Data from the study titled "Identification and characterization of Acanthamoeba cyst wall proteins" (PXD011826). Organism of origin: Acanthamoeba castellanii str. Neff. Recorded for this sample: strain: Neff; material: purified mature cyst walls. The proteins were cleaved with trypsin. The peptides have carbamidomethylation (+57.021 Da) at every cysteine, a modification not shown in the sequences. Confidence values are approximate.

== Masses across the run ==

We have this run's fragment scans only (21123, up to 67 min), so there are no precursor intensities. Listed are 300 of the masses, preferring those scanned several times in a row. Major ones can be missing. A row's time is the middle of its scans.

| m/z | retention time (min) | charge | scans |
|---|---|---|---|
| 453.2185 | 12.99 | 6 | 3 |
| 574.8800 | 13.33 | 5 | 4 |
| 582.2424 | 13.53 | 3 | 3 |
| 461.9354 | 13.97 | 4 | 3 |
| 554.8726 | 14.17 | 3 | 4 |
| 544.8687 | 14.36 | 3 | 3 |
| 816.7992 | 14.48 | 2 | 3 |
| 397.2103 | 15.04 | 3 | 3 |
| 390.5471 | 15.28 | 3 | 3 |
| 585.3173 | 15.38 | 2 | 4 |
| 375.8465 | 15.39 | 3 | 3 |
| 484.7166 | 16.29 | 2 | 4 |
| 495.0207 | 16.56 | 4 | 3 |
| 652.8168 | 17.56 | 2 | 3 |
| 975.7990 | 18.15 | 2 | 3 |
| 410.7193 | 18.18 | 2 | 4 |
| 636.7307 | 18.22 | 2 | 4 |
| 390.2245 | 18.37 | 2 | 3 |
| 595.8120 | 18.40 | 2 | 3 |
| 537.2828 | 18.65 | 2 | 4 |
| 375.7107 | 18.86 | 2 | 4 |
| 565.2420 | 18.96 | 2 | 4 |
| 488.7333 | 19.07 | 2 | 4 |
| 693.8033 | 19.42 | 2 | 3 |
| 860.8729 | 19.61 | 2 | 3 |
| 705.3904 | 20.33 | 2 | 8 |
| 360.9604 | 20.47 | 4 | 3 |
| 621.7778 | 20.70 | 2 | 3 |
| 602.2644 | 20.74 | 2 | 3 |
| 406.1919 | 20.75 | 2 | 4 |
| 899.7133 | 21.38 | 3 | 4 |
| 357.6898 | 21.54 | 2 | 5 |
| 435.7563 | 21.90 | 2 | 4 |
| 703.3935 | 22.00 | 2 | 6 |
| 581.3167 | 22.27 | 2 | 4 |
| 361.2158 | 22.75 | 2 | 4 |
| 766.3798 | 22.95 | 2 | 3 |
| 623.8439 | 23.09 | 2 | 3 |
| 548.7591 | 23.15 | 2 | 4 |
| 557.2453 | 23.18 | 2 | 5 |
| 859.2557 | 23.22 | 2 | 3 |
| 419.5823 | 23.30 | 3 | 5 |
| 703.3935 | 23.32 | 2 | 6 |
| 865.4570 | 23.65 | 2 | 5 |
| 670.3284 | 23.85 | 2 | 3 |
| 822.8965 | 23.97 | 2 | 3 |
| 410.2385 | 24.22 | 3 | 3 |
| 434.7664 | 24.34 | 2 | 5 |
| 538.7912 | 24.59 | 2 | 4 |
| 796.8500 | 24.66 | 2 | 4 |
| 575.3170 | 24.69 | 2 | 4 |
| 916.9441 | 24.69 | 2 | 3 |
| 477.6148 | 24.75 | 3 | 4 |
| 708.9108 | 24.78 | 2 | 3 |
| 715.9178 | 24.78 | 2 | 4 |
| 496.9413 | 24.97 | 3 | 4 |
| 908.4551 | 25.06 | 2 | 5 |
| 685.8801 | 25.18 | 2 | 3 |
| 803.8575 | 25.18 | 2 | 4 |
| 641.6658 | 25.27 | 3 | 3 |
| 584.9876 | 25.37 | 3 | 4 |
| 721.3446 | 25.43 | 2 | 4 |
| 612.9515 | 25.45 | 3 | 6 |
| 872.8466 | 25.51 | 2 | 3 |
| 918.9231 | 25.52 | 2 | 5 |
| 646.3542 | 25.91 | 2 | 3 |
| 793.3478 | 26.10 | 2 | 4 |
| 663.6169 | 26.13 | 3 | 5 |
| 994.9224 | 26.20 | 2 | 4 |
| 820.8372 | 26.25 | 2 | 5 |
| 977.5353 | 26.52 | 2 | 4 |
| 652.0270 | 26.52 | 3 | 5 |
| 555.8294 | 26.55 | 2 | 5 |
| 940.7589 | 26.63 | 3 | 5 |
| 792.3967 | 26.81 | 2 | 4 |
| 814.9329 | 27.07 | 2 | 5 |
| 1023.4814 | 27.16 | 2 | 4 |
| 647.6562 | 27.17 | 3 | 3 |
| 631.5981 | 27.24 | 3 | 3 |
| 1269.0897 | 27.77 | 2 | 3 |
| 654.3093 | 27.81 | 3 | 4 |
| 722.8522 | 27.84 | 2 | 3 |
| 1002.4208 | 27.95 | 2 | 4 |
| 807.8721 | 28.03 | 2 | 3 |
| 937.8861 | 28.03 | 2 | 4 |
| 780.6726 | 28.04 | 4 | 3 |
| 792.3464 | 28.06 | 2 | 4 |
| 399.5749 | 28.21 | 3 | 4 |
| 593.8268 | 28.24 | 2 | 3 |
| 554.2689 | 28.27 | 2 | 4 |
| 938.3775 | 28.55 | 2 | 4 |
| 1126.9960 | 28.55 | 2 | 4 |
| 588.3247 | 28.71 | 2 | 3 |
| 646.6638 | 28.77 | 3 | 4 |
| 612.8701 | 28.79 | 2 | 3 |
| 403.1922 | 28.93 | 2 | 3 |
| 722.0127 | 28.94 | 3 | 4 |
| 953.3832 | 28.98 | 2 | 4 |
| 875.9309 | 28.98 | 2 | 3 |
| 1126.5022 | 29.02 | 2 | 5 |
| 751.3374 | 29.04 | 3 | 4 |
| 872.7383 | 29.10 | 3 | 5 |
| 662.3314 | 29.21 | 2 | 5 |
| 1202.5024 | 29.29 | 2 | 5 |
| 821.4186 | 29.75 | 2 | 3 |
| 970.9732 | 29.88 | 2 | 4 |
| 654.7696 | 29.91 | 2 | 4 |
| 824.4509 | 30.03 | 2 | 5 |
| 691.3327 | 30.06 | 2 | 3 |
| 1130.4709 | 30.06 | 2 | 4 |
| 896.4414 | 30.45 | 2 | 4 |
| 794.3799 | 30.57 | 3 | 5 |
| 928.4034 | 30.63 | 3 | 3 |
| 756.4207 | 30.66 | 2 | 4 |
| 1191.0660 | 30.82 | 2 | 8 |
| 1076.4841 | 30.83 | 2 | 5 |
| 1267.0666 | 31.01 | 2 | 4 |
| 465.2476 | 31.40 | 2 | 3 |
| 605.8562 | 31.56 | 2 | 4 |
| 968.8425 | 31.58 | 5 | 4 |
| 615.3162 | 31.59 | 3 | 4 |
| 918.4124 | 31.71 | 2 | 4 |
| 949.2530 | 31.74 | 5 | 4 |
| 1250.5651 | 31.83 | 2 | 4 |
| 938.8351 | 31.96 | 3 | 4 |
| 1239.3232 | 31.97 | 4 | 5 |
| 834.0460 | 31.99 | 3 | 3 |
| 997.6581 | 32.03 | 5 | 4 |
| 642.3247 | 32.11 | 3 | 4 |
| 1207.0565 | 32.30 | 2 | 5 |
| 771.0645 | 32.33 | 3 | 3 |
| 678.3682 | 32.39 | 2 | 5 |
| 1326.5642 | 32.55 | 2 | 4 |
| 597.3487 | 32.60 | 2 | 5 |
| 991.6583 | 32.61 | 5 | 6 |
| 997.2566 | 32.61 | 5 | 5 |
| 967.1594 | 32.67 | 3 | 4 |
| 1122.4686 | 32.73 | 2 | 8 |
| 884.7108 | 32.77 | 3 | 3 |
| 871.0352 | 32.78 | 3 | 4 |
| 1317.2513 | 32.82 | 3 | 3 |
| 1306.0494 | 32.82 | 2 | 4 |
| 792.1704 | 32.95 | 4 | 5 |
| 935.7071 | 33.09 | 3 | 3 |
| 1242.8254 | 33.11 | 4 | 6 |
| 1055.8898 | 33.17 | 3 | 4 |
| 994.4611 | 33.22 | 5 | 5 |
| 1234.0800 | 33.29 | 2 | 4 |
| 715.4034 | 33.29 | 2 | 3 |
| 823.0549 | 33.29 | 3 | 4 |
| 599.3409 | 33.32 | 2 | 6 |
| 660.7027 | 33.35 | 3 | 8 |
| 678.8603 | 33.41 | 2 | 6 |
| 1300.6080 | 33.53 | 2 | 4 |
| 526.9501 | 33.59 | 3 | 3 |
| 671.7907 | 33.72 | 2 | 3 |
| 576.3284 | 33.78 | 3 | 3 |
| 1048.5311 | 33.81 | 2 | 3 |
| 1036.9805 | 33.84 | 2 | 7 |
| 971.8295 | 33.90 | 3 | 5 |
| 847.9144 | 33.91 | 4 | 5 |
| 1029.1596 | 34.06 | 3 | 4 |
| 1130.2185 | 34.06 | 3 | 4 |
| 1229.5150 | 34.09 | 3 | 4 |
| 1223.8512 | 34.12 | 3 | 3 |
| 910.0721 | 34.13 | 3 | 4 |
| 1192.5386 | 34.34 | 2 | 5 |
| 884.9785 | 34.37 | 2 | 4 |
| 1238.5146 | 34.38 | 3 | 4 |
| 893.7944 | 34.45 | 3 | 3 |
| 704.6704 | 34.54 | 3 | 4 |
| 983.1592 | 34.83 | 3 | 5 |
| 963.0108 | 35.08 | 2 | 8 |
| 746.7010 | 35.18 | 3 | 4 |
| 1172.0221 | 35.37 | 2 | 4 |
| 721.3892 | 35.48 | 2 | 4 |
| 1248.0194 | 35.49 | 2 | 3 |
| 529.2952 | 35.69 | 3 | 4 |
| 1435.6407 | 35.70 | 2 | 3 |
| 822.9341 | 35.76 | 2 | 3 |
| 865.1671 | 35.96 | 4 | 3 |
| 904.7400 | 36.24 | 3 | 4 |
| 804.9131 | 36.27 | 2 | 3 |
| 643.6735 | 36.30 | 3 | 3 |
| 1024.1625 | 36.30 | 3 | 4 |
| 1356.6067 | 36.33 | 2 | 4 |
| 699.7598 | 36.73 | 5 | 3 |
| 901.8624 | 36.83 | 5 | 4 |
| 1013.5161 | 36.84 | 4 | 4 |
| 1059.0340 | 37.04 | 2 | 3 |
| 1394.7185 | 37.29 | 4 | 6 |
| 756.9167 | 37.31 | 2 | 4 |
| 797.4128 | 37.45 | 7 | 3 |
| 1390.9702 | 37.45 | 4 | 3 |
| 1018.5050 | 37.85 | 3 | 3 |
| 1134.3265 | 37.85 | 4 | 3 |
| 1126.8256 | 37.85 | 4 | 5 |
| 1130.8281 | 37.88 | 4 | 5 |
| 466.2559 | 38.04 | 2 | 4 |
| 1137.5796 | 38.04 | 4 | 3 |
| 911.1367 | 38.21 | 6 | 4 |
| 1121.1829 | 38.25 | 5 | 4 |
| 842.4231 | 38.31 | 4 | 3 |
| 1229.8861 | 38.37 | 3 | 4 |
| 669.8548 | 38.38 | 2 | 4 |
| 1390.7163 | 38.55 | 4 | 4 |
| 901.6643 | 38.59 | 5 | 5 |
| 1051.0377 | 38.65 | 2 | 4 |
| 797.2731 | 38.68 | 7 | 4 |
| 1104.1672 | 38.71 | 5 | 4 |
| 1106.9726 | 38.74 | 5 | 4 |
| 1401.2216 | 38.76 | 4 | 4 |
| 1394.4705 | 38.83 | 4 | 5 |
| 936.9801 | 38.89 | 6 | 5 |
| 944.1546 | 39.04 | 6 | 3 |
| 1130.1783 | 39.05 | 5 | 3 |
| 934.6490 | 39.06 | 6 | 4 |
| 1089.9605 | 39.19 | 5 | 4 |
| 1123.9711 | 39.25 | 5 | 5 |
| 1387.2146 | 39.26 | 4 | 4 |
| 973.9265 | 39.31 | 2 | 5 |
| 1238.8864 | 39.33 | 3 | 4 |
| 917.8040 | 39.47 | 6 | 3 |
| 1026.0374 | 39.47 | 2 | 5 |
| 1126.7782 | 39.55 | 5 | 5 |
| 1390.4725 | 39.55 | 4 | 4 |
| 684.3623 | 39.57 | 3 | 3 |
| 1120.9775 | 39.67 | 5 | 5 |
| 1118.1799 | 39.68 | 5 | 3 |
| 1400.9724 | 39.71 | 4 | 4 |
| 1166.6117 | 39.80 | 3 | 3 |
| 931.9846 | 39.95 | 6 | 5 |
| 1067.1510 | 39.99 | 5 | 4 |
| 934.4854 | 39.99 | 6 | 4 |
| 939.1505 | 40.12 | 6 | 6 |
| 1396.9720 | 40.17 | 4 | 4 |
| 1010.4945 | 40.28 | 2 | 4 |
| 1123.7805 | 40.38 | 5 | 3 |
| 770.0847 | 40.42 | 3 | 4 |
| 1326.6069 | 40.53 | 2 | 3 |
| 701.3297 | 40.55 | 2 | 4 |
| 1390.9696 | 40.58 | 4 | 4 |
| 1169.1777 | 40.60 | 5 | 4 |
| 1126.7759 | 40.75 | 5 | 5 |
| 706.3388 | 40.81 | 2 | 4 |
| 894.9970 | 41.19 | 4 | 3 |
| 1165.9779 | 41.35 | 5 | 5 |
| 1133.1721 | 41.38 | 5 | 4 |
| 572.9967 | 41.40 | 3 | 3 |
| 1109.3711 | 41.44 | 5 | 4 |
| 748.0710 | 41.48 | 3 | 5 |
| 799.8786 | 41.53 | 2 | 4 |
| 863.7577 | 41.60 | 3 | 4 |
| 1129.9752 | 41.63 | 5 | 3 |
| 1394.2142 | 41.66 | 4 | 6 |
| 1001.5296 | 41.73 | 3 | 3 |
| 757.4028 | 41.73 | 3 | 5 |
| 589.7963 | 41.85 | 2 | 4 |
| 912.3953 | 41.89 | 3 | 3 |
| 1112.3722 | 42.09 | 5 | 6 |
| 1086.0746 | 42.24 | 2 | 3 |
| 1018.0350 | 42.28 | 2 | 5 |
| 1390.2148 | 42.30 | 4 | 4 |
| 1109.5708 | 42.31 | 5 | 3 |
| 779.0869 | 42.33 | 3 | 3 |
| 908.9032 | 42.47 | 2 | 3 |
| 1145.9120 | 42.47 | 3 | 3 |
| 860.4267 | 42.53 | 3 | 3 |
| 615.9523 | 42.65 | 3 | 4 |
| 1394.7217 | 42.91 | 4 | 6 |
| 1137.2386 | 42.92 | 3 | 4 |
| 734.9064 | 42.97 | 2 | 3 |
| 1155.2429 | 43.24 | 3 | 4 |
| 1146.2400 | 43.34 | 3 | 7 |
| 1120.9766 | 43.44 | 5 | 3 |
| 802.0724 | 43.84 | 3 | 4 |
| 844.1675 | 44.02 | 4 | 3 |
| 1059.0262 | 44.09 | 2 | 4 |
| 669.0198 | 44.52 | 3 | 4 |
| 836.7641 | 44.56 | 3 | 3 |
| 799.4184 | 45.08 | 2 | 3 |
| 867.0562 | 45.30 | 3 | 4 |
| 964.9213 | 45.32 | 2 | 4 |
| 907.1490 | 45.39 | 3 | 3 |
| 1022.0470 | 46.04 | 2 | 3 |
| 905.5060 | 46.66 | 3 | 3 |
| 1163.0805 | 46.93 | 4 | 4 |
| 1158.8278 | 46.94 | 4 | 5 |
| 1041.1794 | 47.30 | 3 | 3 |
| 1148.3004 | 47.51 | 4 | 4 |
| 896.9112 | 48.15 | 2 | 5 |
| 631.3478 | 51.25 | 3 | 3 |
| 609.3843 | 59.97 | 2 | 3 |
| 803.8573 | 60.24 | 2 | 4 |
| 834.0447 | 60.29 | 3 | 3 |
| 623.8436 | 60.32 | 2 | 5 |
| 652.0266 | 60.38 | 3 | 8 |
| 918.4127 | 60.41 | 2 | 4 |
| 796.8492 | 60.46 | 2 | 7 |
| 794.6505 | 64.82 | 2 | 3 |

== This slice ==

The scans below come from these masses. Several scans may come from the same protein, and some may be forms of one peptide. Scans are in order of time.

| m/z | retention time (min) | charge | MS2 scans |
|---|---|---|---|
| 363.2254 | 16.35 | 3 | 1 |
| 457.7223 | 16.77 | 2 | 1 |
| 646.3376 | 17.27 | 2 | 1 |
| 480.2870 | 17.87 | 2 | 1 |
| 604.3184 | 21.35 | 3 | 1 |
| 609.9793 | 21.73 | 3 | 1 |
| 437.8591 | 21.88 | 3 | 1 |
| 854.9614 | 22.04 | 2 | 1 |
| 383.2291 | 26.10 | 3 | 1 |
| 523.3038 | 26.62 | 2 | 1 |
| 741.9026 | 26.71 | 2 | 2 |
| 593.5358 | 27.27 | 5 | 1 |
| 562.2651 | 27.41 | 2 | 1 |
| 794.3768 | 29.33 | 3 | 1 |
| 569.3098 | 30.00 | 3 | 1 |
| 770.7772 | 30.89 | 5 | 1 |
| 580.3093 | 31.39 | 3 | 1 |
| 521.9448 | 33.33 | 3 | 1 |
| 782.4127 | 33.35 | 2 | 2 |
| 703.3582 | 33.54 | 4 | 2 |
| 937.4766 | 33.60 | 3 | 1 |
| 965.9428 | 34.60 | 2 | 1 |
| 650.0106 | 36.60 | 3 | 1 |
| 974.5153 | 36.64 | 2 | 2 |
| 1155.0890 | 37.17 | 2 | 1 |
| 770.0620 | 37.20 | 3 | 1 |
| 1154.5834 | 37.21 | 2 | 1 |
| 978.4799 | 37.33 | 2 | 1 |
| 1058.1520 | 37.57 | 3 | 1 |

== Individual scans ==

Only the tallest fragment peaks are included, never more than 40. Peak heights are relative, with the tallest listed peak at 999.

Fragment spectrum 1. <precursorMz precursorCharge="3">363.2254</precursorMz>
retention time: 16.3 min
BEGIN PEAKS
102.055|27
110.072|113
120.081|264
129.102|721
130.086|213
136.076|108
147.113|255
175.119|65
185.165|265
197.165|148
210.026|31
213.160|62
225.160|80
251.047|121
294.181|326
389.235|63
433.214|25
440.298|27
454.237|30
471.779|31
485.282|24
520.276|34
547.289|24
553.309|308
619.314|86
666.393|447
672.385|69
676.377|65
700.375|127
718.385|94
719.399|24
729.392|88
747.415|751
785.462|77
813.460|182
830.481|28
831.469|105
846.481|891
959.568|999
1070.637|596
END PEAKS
Peaks accounted for:
102.055,imm(E)
120.081,imm(F)
129.102,y1-H2O+
130.086,y1-NH3+
147.113,y1+
185.165,internal LV-CO
213.160,internal LV
225.160,b2-NH3+
294.181,y2+
389.235,b7-NH3++
440.298,internal LVAR
471.779,y8-NH3++
520.276,y4+
676.377,y5+
747.415,y6+
846.481,y7+
959.568,y8+
Candidates, best first:
  KLVARPEFK, 0.99

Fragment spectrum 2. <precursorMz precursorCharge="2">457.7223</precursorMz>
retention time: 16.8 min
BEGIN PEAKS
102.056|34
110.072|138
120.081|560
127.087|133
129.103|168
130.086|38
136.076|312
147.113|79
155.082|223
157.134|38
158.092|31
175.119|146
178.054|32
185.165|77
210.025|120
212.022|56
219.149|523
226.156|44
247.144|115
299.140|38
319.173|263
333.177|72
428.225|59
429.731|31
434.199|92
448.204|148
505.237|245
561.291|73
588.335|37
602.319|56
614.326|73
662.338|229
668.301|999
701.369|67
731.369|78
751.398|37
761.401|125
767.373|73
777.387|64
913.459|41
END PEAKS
Peaks accounted for:
120.081,imm(F)
136.076,imm(Y)
158.092,y1-NH3+
175.119,y1+
219.149,a2+
247.144,b2+
319.173,y3+
434.199,y4+
505.237,y5+
668.301,y6+
767.373,y7+
Candidates, best first:
  FVYADGSR, 0.99

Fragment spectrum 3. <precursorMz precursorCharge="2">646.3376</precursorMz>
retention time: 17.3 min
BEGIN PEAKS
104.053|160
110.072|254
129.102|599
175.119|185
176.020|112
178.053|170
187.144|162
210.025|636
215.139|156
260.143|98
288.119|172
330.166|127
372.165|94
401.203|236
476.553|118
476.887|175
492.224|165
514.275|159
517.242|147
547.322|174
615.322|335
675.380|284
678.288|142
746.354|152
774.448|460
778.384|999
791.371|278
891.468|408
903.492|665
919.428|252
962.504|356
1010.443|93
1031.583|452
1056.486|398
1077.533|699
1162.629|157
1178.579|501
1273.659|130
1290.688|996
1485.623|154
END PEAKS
Peaks accounted for:
110.072,imm(H)
175.119,y1+
187.144,a2+
215.139,b2+
288.119,internal TDA
330.166,b3+
401.203,b4+
514.275,y4+
615.322,y5+
891.468,y7+
962.504,y8+
1077.533,y9+
1178.579,y10+
Candidates, best first:
  ITDAIYTHTTR, 0.99
Probably co-isolated: YAHQLADMGER/2 at m/z 645.80, with b3+ 372.165, y4+ 492.224, y6+ 678.288, y7+ 791.371, y8+ 919.428, y9+ 1056.486

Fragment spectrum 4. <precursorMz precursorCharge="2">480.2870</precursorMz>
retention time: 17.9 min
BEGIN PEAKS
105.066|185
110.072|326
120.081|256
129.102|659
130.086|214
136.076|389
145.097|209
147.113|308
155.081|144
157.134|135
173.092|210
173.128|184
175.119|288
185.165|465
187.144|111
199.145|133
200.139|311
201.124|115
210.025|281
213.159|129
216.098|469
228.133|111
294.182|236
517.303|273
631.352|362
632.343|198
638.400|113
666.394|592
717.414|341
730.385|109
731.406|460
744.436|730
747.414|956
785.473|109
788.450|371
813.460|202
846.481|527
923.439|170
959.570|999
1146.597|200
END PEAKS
Against scan 1, the neutral mass is about 128.09 Da lighter. Recurring here: scan 1's y1+, y2+, y6+ and y7+.
Peaks accounted for:
120.081,imm(F)
129.102,y1-H2O+
130.086,y1-NH3+
147.113,y1+
185.165,a2+
213.159,b2+
294.182,y2+
638.400,a6+
666.394,b6+
730.385,y6-NH3+
747.414,y6+
813.460,b7+
846.481,y7+
959.570,parent+
Candidates, best first:
  LVARPEFK, 0.75

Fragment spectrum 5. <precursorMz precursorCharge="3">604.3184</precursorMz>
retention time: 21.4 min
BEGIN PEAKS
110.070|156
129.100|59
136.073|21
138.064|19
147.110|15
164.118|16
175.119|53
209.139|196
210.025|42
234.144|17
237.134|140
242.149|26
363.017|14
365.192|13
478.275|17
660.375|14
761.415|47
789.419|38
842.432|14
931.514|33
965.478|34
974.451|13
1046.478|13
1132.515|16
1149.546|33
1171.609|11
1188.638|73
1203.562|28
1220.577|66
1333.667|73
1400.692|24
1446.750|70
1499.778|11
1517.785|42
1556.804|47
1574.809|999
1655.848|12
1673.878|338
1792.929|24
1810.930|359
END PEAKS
Peaks accounted for:
110.070,imm(H)
175.119,y1+
209.139,a2+
237.134,b2+
242.149,internal GAL
365.192,b4+
478.275,b5+
660.375,y5+
789.419,y6+
974.451,y8-NH3+
1132.515,y10-NH3+
1149.546,y10+
1203.562,y11-NH3+
1220.577,y11+
1333.667,y12+
1446.750,y13+
1499.778,y14-H2O+
1517.785,y14+
1556.804,y15-H2O+
1574.809,y15+
1673.878,y16+
1810.930,parent+
Candidates, best first:
  HVGALIASASDETIRDR, 0.99

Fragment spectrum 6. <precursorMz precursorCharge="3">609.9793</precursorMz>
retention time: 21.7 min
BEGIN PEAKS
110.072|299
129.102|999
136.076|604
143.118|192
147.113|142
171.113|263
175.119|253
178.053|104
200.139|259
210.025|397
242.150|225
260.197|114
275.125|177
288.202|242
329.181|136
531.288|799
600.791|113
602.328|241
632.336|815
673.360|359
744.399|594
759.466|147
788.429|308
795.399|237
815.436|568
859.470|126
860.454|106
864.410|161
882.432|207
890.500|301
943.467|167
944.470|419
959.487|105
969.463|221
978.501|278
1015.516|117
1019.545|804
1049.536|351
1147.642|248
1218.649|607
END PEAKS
Peaks accounted for:
136.076,imm(Y)
175.119,y1+
288.202,y2+
531.288,y5+
632.336,y6+
788.429,b8+
795.399,y7+
859.470,b9+
882.432,y8+
969.463,y9+
1015.516,b11-H2O+
Candidates, best first:
  KPGAVYTAASSYTGGELR, 0.90

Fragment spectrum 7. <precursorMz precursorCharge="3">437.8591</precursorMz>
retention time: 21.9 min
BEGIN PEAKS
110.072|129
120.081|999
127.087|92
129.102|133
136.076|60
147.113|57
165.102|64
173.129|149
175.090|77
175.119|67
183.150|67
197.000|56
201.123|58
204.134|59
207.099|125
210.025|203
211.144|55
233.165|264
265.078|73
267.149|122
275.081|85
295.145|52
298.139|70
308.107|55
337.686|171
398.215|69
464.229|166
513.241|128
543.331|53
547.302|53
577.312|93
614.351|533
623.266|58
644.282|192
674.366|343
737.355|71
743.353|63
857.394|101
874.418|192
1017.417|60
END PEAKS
Peaks accounted for:
110.072,imm(H)
120.081,imm(F)
129.102,y1-H2O+
147.113,y1+
267.149,a2+
295.145,b2+
398.215,y3+
513.241,y4+
644.282,y5+
743.353,y6+
857.394,y7+
1017.417,y8+
Candidates, best first:
  FFCNVMDNHK, 0.99

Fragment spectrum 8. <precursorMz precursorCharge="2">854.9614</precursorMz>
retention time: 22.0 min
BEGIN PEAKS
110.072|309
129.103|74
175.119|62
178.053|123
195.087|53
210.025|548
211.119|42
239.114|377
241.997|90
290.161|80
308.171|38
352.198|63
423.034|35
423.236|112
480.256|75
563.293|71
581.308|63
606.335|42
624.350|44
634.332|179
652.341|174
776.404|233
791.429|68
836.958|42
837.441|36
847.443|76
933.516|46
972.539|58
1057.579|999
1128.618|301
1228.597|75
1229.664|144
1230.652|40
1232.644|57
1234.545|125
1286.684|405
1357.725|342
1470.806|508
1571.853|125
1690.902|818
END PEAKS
Peaks accounted for:
110.072,imm(H)
175.119,y1+
211.119,a2+
239.114,b2+
352.198,b3+
423.236,b4+
480.256,b5+
563.293,b6-H2O+
581.308,b6+
606.335,b13-H2O++
624.350,a7+
634.332,b7-H2O+
652.341,b7+
776.404,y7+
847.443,y8+
933.516,b10+
1057.579,y10+
1128.618,y11+
1229.664,b13+
1286.684,y13+
1357.725,y14+
1470.806,y15+
1571.853,y16+
Candidates, best first:
  HTLAGTAPLAPAQYAAR, 0.99

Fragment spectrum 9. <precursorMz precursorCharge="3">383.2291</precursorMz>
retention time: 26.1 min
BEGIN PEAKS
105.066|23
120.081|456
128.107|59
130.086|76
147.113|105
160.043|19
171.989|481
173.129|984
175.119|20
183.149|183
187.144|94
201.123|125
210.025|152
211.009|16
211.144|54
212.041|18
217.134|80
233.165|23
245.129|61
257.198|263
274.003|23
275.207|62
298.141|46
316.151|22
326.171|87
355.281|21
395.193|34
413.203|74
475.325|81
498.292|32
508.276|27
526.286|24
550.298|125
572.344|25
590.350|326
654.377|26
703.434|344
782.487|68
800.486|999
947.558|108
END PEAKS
Peaks accounted for:
120.081,imm(F)
130.086,y1-NH3+
147.113,y1+
173.129,a2+
183.149,internal PI-CO
201.123,b2+
211.144,internal PI
217.134,internal FP-CO
245.129,internal FP
257.198,y2-H2O+
275.207,y2+
298.141,internal IDS-H2O
316.151,internal IDS
326.171,internal PID
413.203,internal PIDS
475.325,y4+
526.286,internal PIDSI
572.344,y5-H2O+
590.350,y5+
654.377,internal PIDSIK
703.434,y6+
800.486,y7+
947.558,y8+
Candidates, best first:
  SIFPIDSIKK, 0.99

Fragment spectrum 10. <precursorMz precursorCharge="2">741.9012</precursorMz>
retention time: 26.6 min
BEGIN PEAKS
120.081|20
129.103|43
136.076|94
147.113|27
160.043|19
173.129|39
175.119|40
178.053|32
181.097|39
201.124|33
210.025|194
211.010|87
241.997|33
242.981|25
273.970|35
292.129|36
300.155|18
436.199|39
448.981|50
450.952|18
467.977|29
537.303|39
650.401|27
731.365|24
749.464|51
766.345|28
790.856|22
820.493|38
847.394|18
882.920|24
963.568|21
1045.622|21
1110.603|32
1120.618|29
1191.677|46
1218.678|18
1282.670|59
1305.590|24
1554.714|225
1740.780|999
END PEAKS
Peaks accounted for:
129.103,y1-H2O+
136.076,imm(Y)
147.113,y1+
292.129,b2+
537.303,y5+
820.493,y8+
1191.677,y12+
Candidates, best first:
  YQASNVALVGYGIK, 0.90

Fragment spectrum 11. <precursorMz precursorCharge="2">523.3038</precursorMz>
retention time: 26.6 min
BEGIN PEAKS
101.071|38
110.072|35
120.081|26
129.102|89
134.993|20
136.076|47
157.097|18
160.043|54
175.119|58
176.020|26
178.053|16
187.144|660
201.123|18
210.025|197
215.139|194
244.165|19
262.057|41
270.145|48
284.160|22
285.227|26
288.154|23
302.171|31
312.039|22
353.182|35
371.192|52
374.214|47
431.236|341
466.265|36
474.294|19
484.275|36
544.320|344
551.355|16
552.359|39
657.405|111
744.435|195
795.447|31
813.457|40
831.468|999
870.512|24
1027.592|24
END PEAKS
Peaks accounted for:
175.119,y1+
187.144,a2+
201.123,internal LS
215.139,b2+
270.145,internal LSS-H2O
284.160,b3-H2O+
288.154,internal LSS
302.171,b3+
371.192,b4-H2O+
374.214,y4+
431.236,y5+
484.275,b5-H2O+
544.320,y6+
657.405,y7+
744.435,y8+
813.457,y9-H2O+
831.468,y9+
Candidates, best first:
  TLSSLLGGAAR, 0.99

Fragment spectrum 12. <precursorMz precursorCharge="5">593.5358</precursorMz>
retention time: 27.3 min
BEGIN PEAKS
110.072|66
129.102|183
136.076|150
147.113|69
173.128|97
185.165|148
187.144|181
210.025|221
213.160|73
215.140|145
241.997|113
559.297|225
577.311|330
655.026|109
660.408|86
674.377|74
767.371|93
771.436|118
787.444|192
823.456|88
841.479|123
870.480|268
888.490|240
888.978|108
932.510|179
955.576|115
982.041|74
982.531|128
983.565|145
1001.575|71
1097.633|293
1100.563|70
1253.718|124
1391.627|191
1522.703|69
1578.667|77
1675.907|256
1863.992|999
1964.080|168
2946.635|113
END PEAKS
Peaks accounted for:
110.072,imm(H)
129.102,y1-H2O+
147.113,y1+
185.165,internal LV-CO
187.144,internal LT-CO
213.160,internal LV
215.140,internal LT
559.297,b5-H2O+
577.311,b5+
655.026,y18+++
771.436,y6+
787.444,b7+
870.480,b8-H2O+
888.490,b8+
888.978,y16++
932.510,y17++
982.041,y18++
982.531,b19++
983.565,b9-H2O+
1001.575,b9+
1097.633,y9+
1253.718,y11+
1675.907,y15+
1863.992,y17+
1964.080,b19+
Candidates, best first:
  RVFSSPLTLVSTGDIHGVPTKEELRPK, 0.90

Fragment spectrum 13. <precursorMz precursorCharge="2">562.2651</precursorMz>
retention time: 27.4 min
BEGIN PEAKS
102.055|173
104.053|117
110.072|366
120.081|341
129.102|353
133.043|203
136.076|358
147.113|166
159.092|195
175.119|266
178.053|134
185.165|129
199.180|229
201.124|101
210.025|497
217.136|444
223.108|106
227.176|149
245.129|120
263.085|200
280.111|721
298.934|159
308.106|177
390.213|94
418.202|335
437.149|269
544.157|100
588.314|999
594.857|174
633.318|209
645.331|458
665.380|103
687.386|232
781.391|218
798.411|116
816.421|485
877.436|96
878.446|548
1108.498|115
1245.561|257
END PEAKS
Peaks accounted for:
102.055,imm(E)
120.081,imm(F)
129.102,y1-H2O+
133.043,a1+
147.113,y1+
159.092,imm(W)
280.111,a2+
308.106,b2+
390.213,y3+
437.149,b3+
588.314,y5+
687.386,y6+
798.411,y7-H2O+
816.421,y7+
Candidates, best first:
  CFEVPTGWK, 0.99

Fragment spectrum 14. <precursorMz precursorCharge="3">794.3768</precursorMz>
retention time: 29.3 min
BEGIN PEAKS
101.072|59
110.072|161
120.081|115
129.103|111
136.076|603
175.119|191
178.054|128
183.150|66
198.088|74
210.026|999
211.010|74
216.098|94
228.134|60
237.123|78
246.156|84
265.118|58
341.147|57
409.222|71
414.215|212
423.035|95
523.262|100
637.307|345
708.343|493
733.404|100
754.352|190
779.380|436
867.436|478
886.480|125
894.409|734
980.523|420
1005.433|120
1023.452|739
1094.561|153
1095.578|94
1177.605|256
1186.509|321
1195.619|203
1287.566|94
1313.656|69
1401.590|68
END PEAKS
Peaks accounted for:
101.072,imm(Q)
110.072,imm(H)
136.076,imm(Y)
175.119,y1+
198.088,internal NT-H2O
216.098,internal NT
228.134,internal LN
237.123,internal TY-CO
246.156,y2+
265.118,internal TY
341.147,internal PDQ
409.222,y3+
414.215,b3+
523.262,y4+
637.307,y5+
708.343,y6+
754.352,b6+
779.380,y7+
867.436,b7+
894.409,y8+
980.523,b8+
1005.433,y9-H2O+
1023.452,y9+
1094.561,b9+
1177.605,b10-H2O+
1186.509,y10+
1195.619,b10+
1287.566,y11+
Candidates, best first:
  LYHPDQLLNTYEDAANNYAR, 0.99

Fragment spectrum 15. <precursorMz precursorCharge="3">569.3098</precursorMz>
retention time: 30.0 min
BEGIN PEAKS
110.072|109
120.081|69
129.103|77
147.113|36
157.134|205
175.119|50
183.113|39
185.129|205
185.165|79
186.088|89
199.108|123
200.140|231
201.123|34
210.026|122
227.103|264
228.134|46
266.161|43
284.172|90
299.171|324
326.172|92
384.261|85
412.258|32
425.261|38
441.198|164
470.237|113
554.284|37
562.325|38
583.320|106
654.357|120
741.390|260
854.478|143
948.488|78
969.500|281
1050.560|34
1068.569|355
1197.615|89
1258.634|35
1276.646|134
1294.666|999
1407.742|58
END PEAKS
Peaks accounted for:
110.072,imm(H)
129.103,y1-H2O+
147.113,y1+
157.134,a2+
183.113,internal LS-H2O
185.129,b2+
186.088,internal AN
199.108,internal PE-CO
200.140,internal NI-CO
201.123,internal LS
227.103,internal PE
228.134,internal NI
266.161,y2-H2O+
284.172,y2+
299.171,b3+
326.172,internal PEV
384.261,a4+
412.258,b4+
441.198,internal PEVD
470.237,y4+
554.284,internal PEVDL
583.320,y5+
654.357,y6+
741.390,y7+
854.478,y8+
969.500,y9+
1050.560,y10-H2O+
1068.569,y10+
1197.615,y11+
1276.646,y12-H2O+
1294.666,y12+
1407.742,y13+
Candidates, best first:
  LANIPEVDLSALGEHK, 0.99

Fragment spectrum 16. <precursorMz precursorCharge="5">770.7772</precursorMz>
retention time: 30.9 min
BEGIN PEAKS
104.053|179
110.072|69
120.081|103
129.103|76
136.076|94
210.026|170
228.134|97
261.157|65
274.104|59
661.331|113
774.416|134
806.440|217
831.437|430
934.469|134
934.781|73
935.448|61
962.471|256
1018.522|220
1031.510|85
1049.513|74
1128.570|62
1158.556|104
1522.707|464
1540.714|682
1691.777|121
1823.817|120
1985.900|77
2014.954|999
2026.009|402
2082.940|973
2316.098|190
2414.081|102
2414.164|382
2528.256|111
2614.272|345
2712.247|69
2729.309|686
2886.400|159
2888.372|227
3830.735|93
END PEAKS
Peaks accounted for:
104.053,imm(M)
110.072,imm(H)
120.081,imm(F)
129.103,y1-H2O+
136.076,imm(Y)
228.134,internal NL
261.157,b2+
274.104,internal SAD
661.331,b5+
774.416,b6+
806.440,y7+
831.437,b7+
962.471,b8+
1018.522,y9+
1049.513,b9+
2014.954,y18+
2414.164,y22+
2614.272,y24+
2729.309,y25+
Candidates, best first:
  IFRDELGMSADSLVNSVPKEDFGGEHPDPNLTYAK at M+1, 0.55
  IFRDELGMSADSLVN(deam)SVPKEDFGGEHPDPNLTYAK, 0.35
Either deamidation, or the instrument picked a heavier isotope.

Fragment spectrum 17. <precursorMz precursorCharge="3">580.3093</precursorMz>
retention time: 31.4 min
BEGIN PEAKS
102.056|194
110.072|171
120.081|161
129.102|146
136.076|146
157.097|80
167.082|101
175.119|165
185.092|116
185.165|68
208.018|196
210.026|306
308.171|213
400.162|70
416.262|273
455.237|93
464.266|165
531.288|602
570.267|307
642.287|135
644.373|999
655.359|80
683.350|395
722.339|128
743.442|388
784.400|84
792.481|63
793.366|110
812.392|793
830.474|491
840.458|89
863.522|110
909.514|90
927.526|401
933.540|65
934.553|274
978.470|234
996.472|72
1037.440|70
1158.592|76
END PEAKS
Peaks accounted for:
102.056,imm(E)
110.072,imm(H)
120.081,imm(F)
157.097,internal PS-CO
167.082,internal PS-H2O
175.119,y1+
185.092,internal PS
308.171,b3+
400.162,internal HFD
416.262,y3+
455.237,b4+
464.266,y8++
531.288,y4+
570.267,b5+
644.373,y5+
655.359,a6+
683.350,b6+
743.442,y6+
784.400,a7+
812.392,b7+
830.474,y7+
909.514,y8-H2O+
927.526,y8+
978.470,b9-H2O+
996.472,b9+
Candidates, best first:
  AVHFDLEPSVIDQIR, 0.99

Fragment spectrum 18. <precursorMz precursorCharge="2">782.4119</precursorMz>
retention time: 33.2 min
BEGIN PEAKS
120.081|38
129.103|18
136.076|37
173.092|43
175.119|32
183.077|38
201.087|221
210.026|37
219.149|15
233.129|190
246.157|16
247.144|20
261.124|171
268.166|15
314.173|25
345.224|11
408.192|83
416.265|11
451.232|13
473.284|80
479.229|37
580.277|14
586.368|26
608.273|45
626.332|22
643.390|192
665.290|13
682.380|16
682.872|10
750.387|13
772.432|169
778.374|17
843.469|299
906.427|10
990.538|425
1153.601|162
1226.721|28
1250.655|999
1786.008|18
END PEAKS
Peaks accounted for:
120.081,imm(F)
136.076,imm(Y)
173.092,a2+
175.119,y1+
183.077,b2-H2O+
201.087,b2+
233.129,internal PY-CO
246.157,y2+
261.124,internal PY
314.173,b3+
345.224,y3+
408.192,internal PYF
416.265,y4+
473.284,y5+
479.229,internal PYFA
586.368,y6+
608.273,internal PYFAE
643.390,y7+
665.290,internal PYFAEG
682.380,y13++
772.432,y8+
843.469,y9+
990.538,y10+
1153.601,y11+
1250.655,y12+
Candidates, best first:
  EAIPYFAEGLGAVAR, 0.99

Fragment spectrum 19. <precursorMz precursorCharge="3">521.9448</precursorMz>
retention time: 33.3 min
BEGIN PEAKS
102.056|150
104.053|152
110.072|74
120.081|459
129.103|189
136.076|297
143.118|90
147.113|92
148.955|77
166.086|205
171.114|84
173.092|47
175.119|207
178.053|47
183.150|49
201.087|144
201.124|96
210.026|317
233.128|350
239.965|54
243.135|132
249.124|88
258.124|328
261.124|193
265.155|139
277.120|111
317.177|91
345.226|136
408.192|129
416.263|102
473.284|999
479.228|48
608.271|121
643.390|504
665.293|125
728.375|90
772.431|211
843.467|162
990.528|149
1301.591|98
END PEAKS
Same neutral mass as scan 18, in a different charge state and at about the same time. The peaks in common include that scan's y1+, y3+, y4+, y5+, y7+, y8+, y9+ and y10+.
Peaks accounted for:
102.056,a1+
120.081,imm(F)
136.076,imm(Y)
143.118,internal GL-CO
171.114,internal GL
173.092,a2+
175.119,y1+
201.087,b2+
233.128,internal PY-CO
261.124,internal PY
345.226,y3+
408.192,internal PYF
416.263,y4+
473.284,y5+
479.228,internal PYFA
608.271,internal PYFAE
643.390,y7+
665.293,internal PYFAEG
772.431,y8+
843.467,y9+
990.528,y10+
Candidates, best first:
  EAIPYFAEGLGAVAR, 0.99

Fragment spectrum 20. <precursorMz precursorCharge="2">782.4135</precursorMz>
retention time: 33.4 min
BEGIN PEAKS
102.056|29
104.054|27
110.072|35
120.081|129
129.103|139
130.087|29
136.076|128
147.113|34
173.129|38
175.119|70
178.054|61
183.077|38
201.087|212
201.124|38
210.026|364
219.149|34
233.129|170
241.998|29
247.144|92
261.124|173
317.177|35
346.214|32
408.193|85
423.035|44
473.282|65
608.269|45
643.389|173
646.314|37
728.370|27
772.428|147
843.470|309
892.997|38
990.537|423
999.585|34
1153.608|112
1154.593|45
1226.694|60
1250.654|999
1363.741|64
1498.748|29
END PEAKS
The same neutral mass as scan 19, in a different charge state and at about the same time. Recurring here: scan 19's b2+, y1+, y5+, y7+, y8+, y9+ and y10+.
Peaks accounted for:
102.056,a1+
120.081,imm(F)
136.076,imm(Y)
175.119,y1+
183.077,b2-H2O+
201.087,b2+
233.129,internal PY-CO
261.124,internal PY
408.193,internal PYF
473.282,y5+
608.269,internal PYFAE
643.389,y7+
772.428,y8+
843.470,y9+
990.537,y10+
1153.608,y11+
1250.654,y12+
1363.741,y13+
Candidates, best first:
  EAIPYFAEGLGAVAR, 0.99

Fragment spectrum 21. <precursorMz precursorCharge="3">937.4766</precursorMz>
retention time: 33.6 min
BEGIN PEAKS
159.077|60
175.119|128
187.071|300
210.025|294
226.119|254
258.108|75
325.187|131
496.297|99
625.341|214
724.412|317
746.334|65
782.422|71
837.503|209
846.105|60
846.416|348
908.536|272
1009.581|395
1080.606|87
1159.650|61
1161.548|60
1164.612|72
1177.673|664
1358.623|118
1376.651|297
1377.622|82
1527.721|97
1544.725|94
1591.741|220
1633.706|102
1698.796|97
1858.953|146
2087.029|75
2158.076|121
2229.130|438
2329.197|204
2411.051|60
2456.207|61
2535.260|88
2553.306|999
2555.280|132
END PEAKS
Peaks accounted for:
159.077,a2+
175.119,y1+
187.071,b2+
226.119,internal PQ
258.108,b3+
325.187,internal PQV
496.297,y4+
625.341,y5+
724.412,y6+
837.503,y7+
908.536,y8+
1009.581,y9+
1080.606,y10+
1159.650,y11-H2O+
1164.612,y22++
1177.673,y11+
1858.953,y17+
2087.029,b21+
2158.076,y20+
2229.130,y21+
2535.260,y24-H2O+
2553.306,y24+
Candidates, best first:
  DAAPQVAAEVHEAETNPATALVEAIHR, 0.99

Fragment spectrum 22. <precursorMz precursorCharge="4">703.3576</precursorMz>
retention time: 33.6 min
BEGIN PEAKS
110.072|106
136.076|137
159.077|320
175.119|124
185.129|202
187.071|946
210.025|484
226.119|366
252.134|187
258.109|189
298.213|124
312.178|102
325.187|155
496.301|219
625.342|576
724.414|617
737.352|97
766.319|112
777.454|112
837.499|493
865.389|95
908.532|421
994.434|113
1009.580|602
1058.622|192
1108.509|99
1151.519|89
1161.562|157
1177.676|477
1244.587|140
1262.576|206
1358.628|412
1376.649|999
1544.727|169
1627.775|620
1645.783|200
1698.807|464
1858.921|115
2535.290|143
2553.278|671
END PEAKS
Same neutral mass as scan 21, in a different charge state and at about the same time. Recurring here: that scan's y4+, y5+, y6+, y7+, y8+, y9+, y11+ and y17+.
Peaks accounted for:
110.072,imm(H)
159.077,a2+
175.119,y1+
185.129,internal AL
187.071,b2+
226.119,internal PQ
258.109,b3+
312.178,y2+
325.187,internal PQV
496.301,y4+
625.342,y5+
724.414,y6+
837.499,y7+
908.532,y8+
1009.580,y9+
1177.676,y11+
1858.921,y17+
2535.290,y24-H2O+
Candidates, best first:
  DAAPQVAAEVHEAETNPATALVEAIHR, 0.90

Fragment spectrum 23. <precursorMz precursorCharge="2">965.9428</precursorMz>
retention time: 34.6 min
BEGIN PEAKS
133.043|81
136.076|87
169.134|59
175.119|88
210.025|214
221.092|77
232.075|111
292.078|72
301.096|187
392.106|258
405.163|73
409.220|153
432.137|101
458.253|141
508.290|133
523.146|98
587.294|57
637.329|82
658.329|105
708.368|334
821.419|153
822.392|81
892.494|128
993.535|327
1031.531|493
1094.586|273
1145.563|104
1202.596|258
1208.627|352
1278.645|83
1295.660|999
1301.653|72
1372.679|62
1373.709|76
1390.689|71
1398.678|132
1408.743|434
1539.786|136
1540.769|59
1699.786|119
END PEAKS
Peaks accounted for: none made
Candidates, best first: unassigned

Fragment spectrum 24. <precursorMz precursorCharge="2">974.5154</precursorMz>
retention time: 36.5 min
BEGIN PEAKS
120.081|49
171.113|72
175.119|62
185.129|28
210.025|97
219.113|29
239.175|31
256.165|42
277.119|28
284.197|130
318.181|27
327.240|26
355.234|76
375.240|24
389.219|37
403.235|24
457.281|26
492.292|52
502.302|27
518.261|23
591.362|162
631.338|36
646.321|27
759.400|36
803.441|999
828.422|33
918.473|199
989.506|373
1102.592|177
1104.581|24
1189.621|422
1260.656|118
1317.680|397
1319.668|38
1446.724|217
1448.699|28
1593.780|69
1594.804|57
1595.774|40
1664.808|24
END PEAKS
Peaks accounted for:
120.081,imm(F)
171.113,b2+
175.119,y1+
185.129,internal AL
219.113,internal AF
256.165,internal ALA
277.119,internal FE
284.197,b3+
318.181,internal VFA
327.240,a4+
355.234,b4+
403.235,internal ALAF
492.292,y4+
502.302,b5+
591.362,y5+
631.338,b6+
759.400,b8+
803.441,y7+
828.422,b9-H2O+
918.473,y8+
989.506,y9+
1102.592,y10+
1189.621,y11+
1260.656,y12+
1317.680,y13+
1446.724,y14+
1593.780,y15+
Candidates, best first:
  VALAFEGASLADPDVFAVR, 0.99

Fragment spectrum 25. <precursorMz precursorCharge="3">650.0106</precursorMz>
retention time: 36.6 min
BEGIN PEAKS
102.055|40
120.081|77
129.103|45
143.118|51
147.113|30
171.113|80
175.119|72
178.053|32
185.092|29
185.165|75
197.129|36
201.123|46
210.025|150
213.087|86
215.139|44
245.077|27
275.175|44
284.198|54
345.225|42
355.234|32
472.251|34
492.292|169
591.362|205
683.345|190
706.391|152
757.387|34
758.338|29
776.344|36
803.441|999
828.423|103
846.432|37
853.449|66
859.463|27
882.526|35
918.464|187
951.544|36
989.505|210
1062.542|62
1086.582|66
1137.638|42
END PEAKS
Same neutral mass as scan 24, in a different charge state and at about the same time. Shared peaks include scan 24's b3+, b4+, y1+, y4+, y5+, y7+, y8+ and y9+.
Peaks accounted for:
102.055,imm(E)
120.081,imm(F)
143.118,a2+
171.113,b2+
175.119,y1+
185.092,internal DP-CO
201.123,internal SL
213.087,internal DP
284.198,b3+
345.225,y3+
355.234,b4+
492.292,y4+
591.362,y5+
706.391,y6+
803.441,y7+
828.423,b9-H2O+
846.432,b9+
918.464,y8+
989.505,y9+
Candidates, best first:
  VALAFEGASLADPDVFAVR, 0.99

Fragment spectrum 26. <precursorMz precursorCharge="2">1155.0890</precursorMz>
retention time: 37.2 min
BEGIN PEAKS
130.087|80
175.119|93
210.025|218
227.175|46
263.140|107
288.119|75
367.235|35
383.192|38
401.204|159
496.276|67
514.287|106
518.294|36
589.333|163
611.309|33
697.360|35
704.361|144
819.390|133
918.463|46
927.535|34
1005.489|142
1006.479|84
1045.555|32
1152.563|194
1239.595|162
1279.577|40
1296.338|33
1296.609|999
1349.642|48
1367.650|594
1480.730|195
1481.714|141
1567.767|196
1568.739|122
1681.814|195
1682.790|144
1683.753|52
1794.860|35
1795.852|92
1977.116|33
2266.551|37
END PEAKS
Peaks accounted for:
175.119,y1+
227.175,b2+
288.119,internal SAE
367.235,b4-H2O+
401.204,internal LSAE
496.276,b5-H2O+
514.287,b5+
518.294,y4+
589.333,y5+
704.361,y6+
819.390,y7+
918.463,y8+
1005.489,y9+
1152.563,y10+
1239.595,y11+
1279.577,y12-NH3+
1296.609,y12+
1349.642,y13-H2O+
1367.650,y13+
1480.730,y14+
1567.767,y15+
1681.814,y16+
Candidates, best first:
  LLSAELNSLAGSFSVDDAELTR at M+1, 0.95

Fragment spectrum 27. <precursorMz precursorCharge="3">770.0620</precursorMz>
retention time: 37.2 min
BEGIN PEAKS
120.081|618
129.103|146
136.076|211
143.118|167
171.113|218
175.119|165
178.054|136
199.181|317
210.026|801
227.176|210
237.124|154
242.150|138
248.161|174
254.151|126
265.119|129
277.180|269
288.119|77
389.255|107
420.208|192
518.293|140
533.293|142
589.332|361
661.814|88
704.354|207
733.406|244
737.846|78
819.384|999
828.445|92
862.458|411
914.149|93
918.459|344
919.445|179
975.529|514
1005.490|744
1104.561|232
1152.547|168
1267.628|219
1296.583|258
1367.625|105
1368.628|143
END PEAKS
Peaks accounted for:
120.081,imm(F)
175.119,y1+
199.181,a2+
227.176,b2+
242.150,internal LAG
288.119,internal SAE
389.255,y3+
518.293,y4+
589.332,y5+
704.354,y6+
819.384,y7+
828.445,b8+
918.459,y8+
1005.490,y9+
1152.547,y10+
1296.583,y12+
1367.625,y13+
1368.628,y13+ isotope
Candidates, best first:
  LLSAELNSLAGSFSVDDAELTR, 0.99

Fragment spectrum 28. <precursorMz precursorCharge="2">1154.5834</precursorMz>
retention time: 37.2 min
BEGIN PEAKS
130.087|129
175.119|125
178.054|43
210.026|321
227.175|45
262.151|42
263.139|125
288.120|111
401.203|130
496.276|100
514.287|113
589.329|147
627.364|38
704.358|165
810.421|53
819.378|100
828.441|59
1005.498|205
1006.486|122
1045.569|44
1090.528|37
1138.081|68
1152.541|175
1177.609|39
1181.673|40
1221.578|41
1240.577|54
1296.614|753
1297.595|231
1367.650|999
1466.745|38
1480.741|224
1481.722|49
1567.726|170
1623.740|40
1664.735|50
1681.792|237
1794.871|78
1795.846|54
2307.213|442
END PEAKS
The same neutral mass as scan 27, in a different charge state and at about the same time. The peaks in common include that scan's b8+, y1+, y5+, y6+, y7+, y9+, y10+ and y13+.
Peaks accounted for:
175.119,y1+
227.175,b2+
288.120,internal SAE
401.203,internal LSAE
496.276,b5-H2O+
514.287,b5+
589.329,y5+
627.364,b6+
704.358,y6+
810.421,b8-H2O+
819.378,y7+
828.441,b8+
1005.498,y9+
1152.541,y10+
1221.578,y11-H2O+
1296.614,y12+
1367.650,y13+
1480.741,y14+
1681.792,y16+
1794.871,y17+
Candidates, best first:
  LLSAELNSLAGSFSVDDAELTR, 0.99

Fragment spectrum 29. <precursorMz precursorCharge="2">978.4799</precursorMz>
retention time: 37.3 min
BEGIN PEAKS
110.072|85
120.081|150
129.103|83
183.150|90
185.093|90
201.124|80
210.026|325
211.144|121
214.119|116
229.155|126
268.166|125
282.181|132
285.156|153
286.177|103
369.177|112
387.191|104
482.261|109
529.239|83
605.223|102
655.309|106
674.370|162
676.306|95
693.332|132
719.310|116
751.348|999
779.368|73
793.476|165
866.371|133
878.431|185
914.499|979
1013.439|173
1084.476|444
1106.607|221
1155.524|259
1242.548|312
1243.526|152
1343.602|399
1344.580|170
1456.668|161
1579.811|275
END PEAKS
Peaks accounted for:
120.081,imm(F)
129.103,y1-H2O+
185.093,internal PS
201.124,b2+
282.181,b3-H2O+
482.261,b5-H2O+
751.348,y7+
866.371,y8+
878.431,y17++
1013.439,y9+
1084.476,y10+
1155.524,y11+
1242.548,y12+
1343.602,y13+
1456.668,y14+
Candidates, best first:
  LSVAELTSAAFDPSSMMAK, 0.99

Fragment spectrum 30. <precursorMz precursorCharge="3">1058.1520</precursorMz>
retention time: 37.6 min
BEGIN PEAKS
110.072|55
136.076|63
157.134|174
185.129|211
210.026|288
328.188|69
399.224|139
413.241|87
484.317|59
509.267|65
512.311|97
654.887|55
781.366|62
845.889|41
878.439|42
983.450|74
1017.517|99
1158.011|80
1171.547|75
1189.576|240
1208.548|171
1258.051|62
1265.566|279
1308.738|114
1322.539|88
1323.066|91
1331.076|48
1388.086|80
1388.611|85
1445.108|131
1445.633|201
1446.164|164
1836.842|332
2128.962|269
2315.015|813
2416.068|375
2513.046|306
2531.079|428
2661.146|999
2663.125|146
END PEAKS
Peaks accounted for:
136.076,imm(Y)
157.134,a2+
185.129,b2+
328.188,internal LVD
399.224,b4+
484.317,a5+
509.267,y9++
512.311,b5+
781.366,y14++
983.450,y18++
1017.517,y9+
1158.011,y21++
1189.576,y11+
1208.548,y22++
1265.566,y23++
1331.076,y24++
1836.842,y17+
2128.962,y19+
2315.015,y21+
2416.068,y22+
2661.146,y24+
Candidates, best first:
  ALVDLMNTGEYEFGAAWDGDGDRNMVLGR, 0.90

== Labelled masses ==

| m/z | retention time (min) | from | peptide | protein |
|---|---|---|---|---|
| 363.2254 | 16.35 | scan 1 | KLVARPEFK | phosphoglucomutase (alpha-D-glucose-1,6-bisphosphate-dependent) (L8GV41) |
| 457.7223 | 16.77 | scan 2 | FVYADGSR | phosphoglucomutase (alpha-D-glucose-1,6-bisphosphate-dependent) (L8GV41) |
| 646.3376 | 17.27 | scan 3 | ITDAIYTHTTR | phosphoglucomutase (alpha-D-glucose-1,6-bisphosphate-dependent) (L8GV41) |
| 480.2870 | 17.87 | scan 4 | LVARPEFK (uncertain) | phosphoglucomutase (alpha-D-glucose-1,6-bisphosphate-dependent) (L8GV41), if the peptide is right |
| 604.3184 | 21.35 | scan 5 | HVGALIASASDETIRDR | phosphoglucomutase (alpha-D-glucose-1,6-bisphosphate-dependent) (L8GV41) |
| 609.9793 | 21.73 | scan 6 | KPGAVYTAASSYTGGELR | Peptidase M16 family protein (L8GTW2) |
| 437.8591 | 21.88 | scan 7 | FFCNVMDNHK | phosphoglucomutase (alpha-D-glucose-1,6-bisphosphate-dependent) (L8GV41) |
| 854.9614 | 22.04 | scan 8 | HTLAGTAPLAPAQYAAR | Peptidase M16 family protein (L8GTW2) |
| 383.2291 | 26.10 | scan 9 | SIFPIDSIKK | phosphoglucomutase (alpha-D-glucose-1,6-bisphosphate-dependent) (L8GV41) |
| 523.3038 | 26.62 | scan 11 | TLSSLLGGAAR | Peptidase M16 family protein (L8GTW2) |
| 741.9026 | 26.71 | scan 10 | YQASNVALVGYGIK | Peptidase M16 family protein (L8GTW2) |
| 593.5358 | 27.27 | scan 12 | RVFSSPLTLVSTGDIHGVPTKEELRPK | Peptidase M16 family protein (L8GTW2) |
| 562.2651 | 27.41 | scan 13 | CFEVPTGWK | phosphoglucomutase (alpha-D-glucose-1,6-bisphosphate-dependent) (L8GV41) |
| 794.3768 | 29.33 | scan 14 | LYHPDQLLNTYEDAANNYAR | Tubulin alpha chain (L8GIC4) |
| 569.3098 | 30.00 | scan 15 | LANIPEVDLSALGEHK | phosphoglucomutase (alpha-D-glucose-1,6-bisphosphate-dependent) (L8GV41) |
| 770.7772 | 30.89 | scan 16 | IFRDELGMSADSLVNSVPKEDFGGEHPDPNLTYAK at M+1 (uncertain) | phosphoglucomutase (alpha-D-glucose-1,6-bisphosphate-dependent) (L8GV41) |
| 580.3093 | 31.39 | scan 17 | AVHFDLEPSVIDQIR | Tubulin alpha chain (L8GIC4) |
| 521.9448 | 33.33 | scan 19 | EAIPYFAEGLGAVAR | phosphoglucomutase (alpha-D-glucose-1,6-bisphosphate-dependent) (L8GV41) |
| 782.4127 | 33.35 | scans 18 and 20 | EAIPYFAEGLGAVAR | phosphoglucomutase (alpha-D-glucose-1,6-bisphosphate-dependent) (L8GV41) |
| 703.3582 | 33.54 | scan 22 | DAAPQVAAEVHEAETNPATALVEAIHR | Peptidase M16 family protein (L8GTW2) |
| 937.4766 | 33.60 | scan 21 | DAAPQVAAEVHEAETNPATALVEAIHR | Peptidase M16 family protein (L8GTW2) |
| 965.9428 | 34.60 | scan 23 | unknown | - |
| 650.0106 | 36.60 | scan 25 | VALAFEGASLADPDVFAVR | Peptidase M16 family protein (L8GTW2) |
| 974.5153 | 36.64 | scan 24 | VALAFEGASLADPDVFAVR | Peptidase M16 family protein (L8GTW2) |
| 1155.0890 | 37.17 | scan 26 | LLSAELNSLAGSFSVDDAELTR at M+1 | Peptidase M16 family protein (L8GTW2) |
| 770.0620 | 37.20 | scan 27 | LLSAELNSLAGSFSVDDAELTR | Peptidase M16 family protein (L8GTW2) |
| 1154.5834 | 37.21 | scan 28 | LLSAELNSLAGSFSVDDAELTR | Peptidase M16 family protein (L8GTW2) |
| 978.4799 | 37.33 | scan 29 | LSVAELTSAAFDPSSMMAK | Tubulin alpha chain (L8GIC4) |
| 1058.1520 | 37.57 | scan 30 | ALVDLMNTGEYEFGAAWDGDGDRNMVLGR | phosphoglucomutase (alpha-D-glucose-1,6-bisphosphate-dependent) (L8GV41) |

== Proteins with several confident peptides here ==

- Scans 1, 2, 3, 5, 7, 9, 13, 15, 16, 18, 19, 20 and 30: 11 peptides of phosphoglucomutase (alpha-D-glucose-1,6-bisphosphate-dependent) (ACA1_042250, L8GV41). These scans cover residues 151-161, 167-182, 203-220, 237-300, 319-333, 352-370, 453-469 and 501-508 of its 571 residues. Scan 4 may belong here too.
- Scans 6, 8, 10, 11, 12, 21, 22, 24, 25, 26, 27 and 28: 8 peptides of Peptidase M16 family protein (ACA1_087670, L8GTW2). These scans cover residues 175-201, 236-249, 282-299, 308-337, 395-416, 442-458 and 473-499 of its 502 residues.
- Scans 14, 17 and 29: 3 peptides of Tubulin alpha chain (ACA1_092650, L8GIC4). These scans cover residues 64-78, 85-104 and 285-303 of its 460 residues.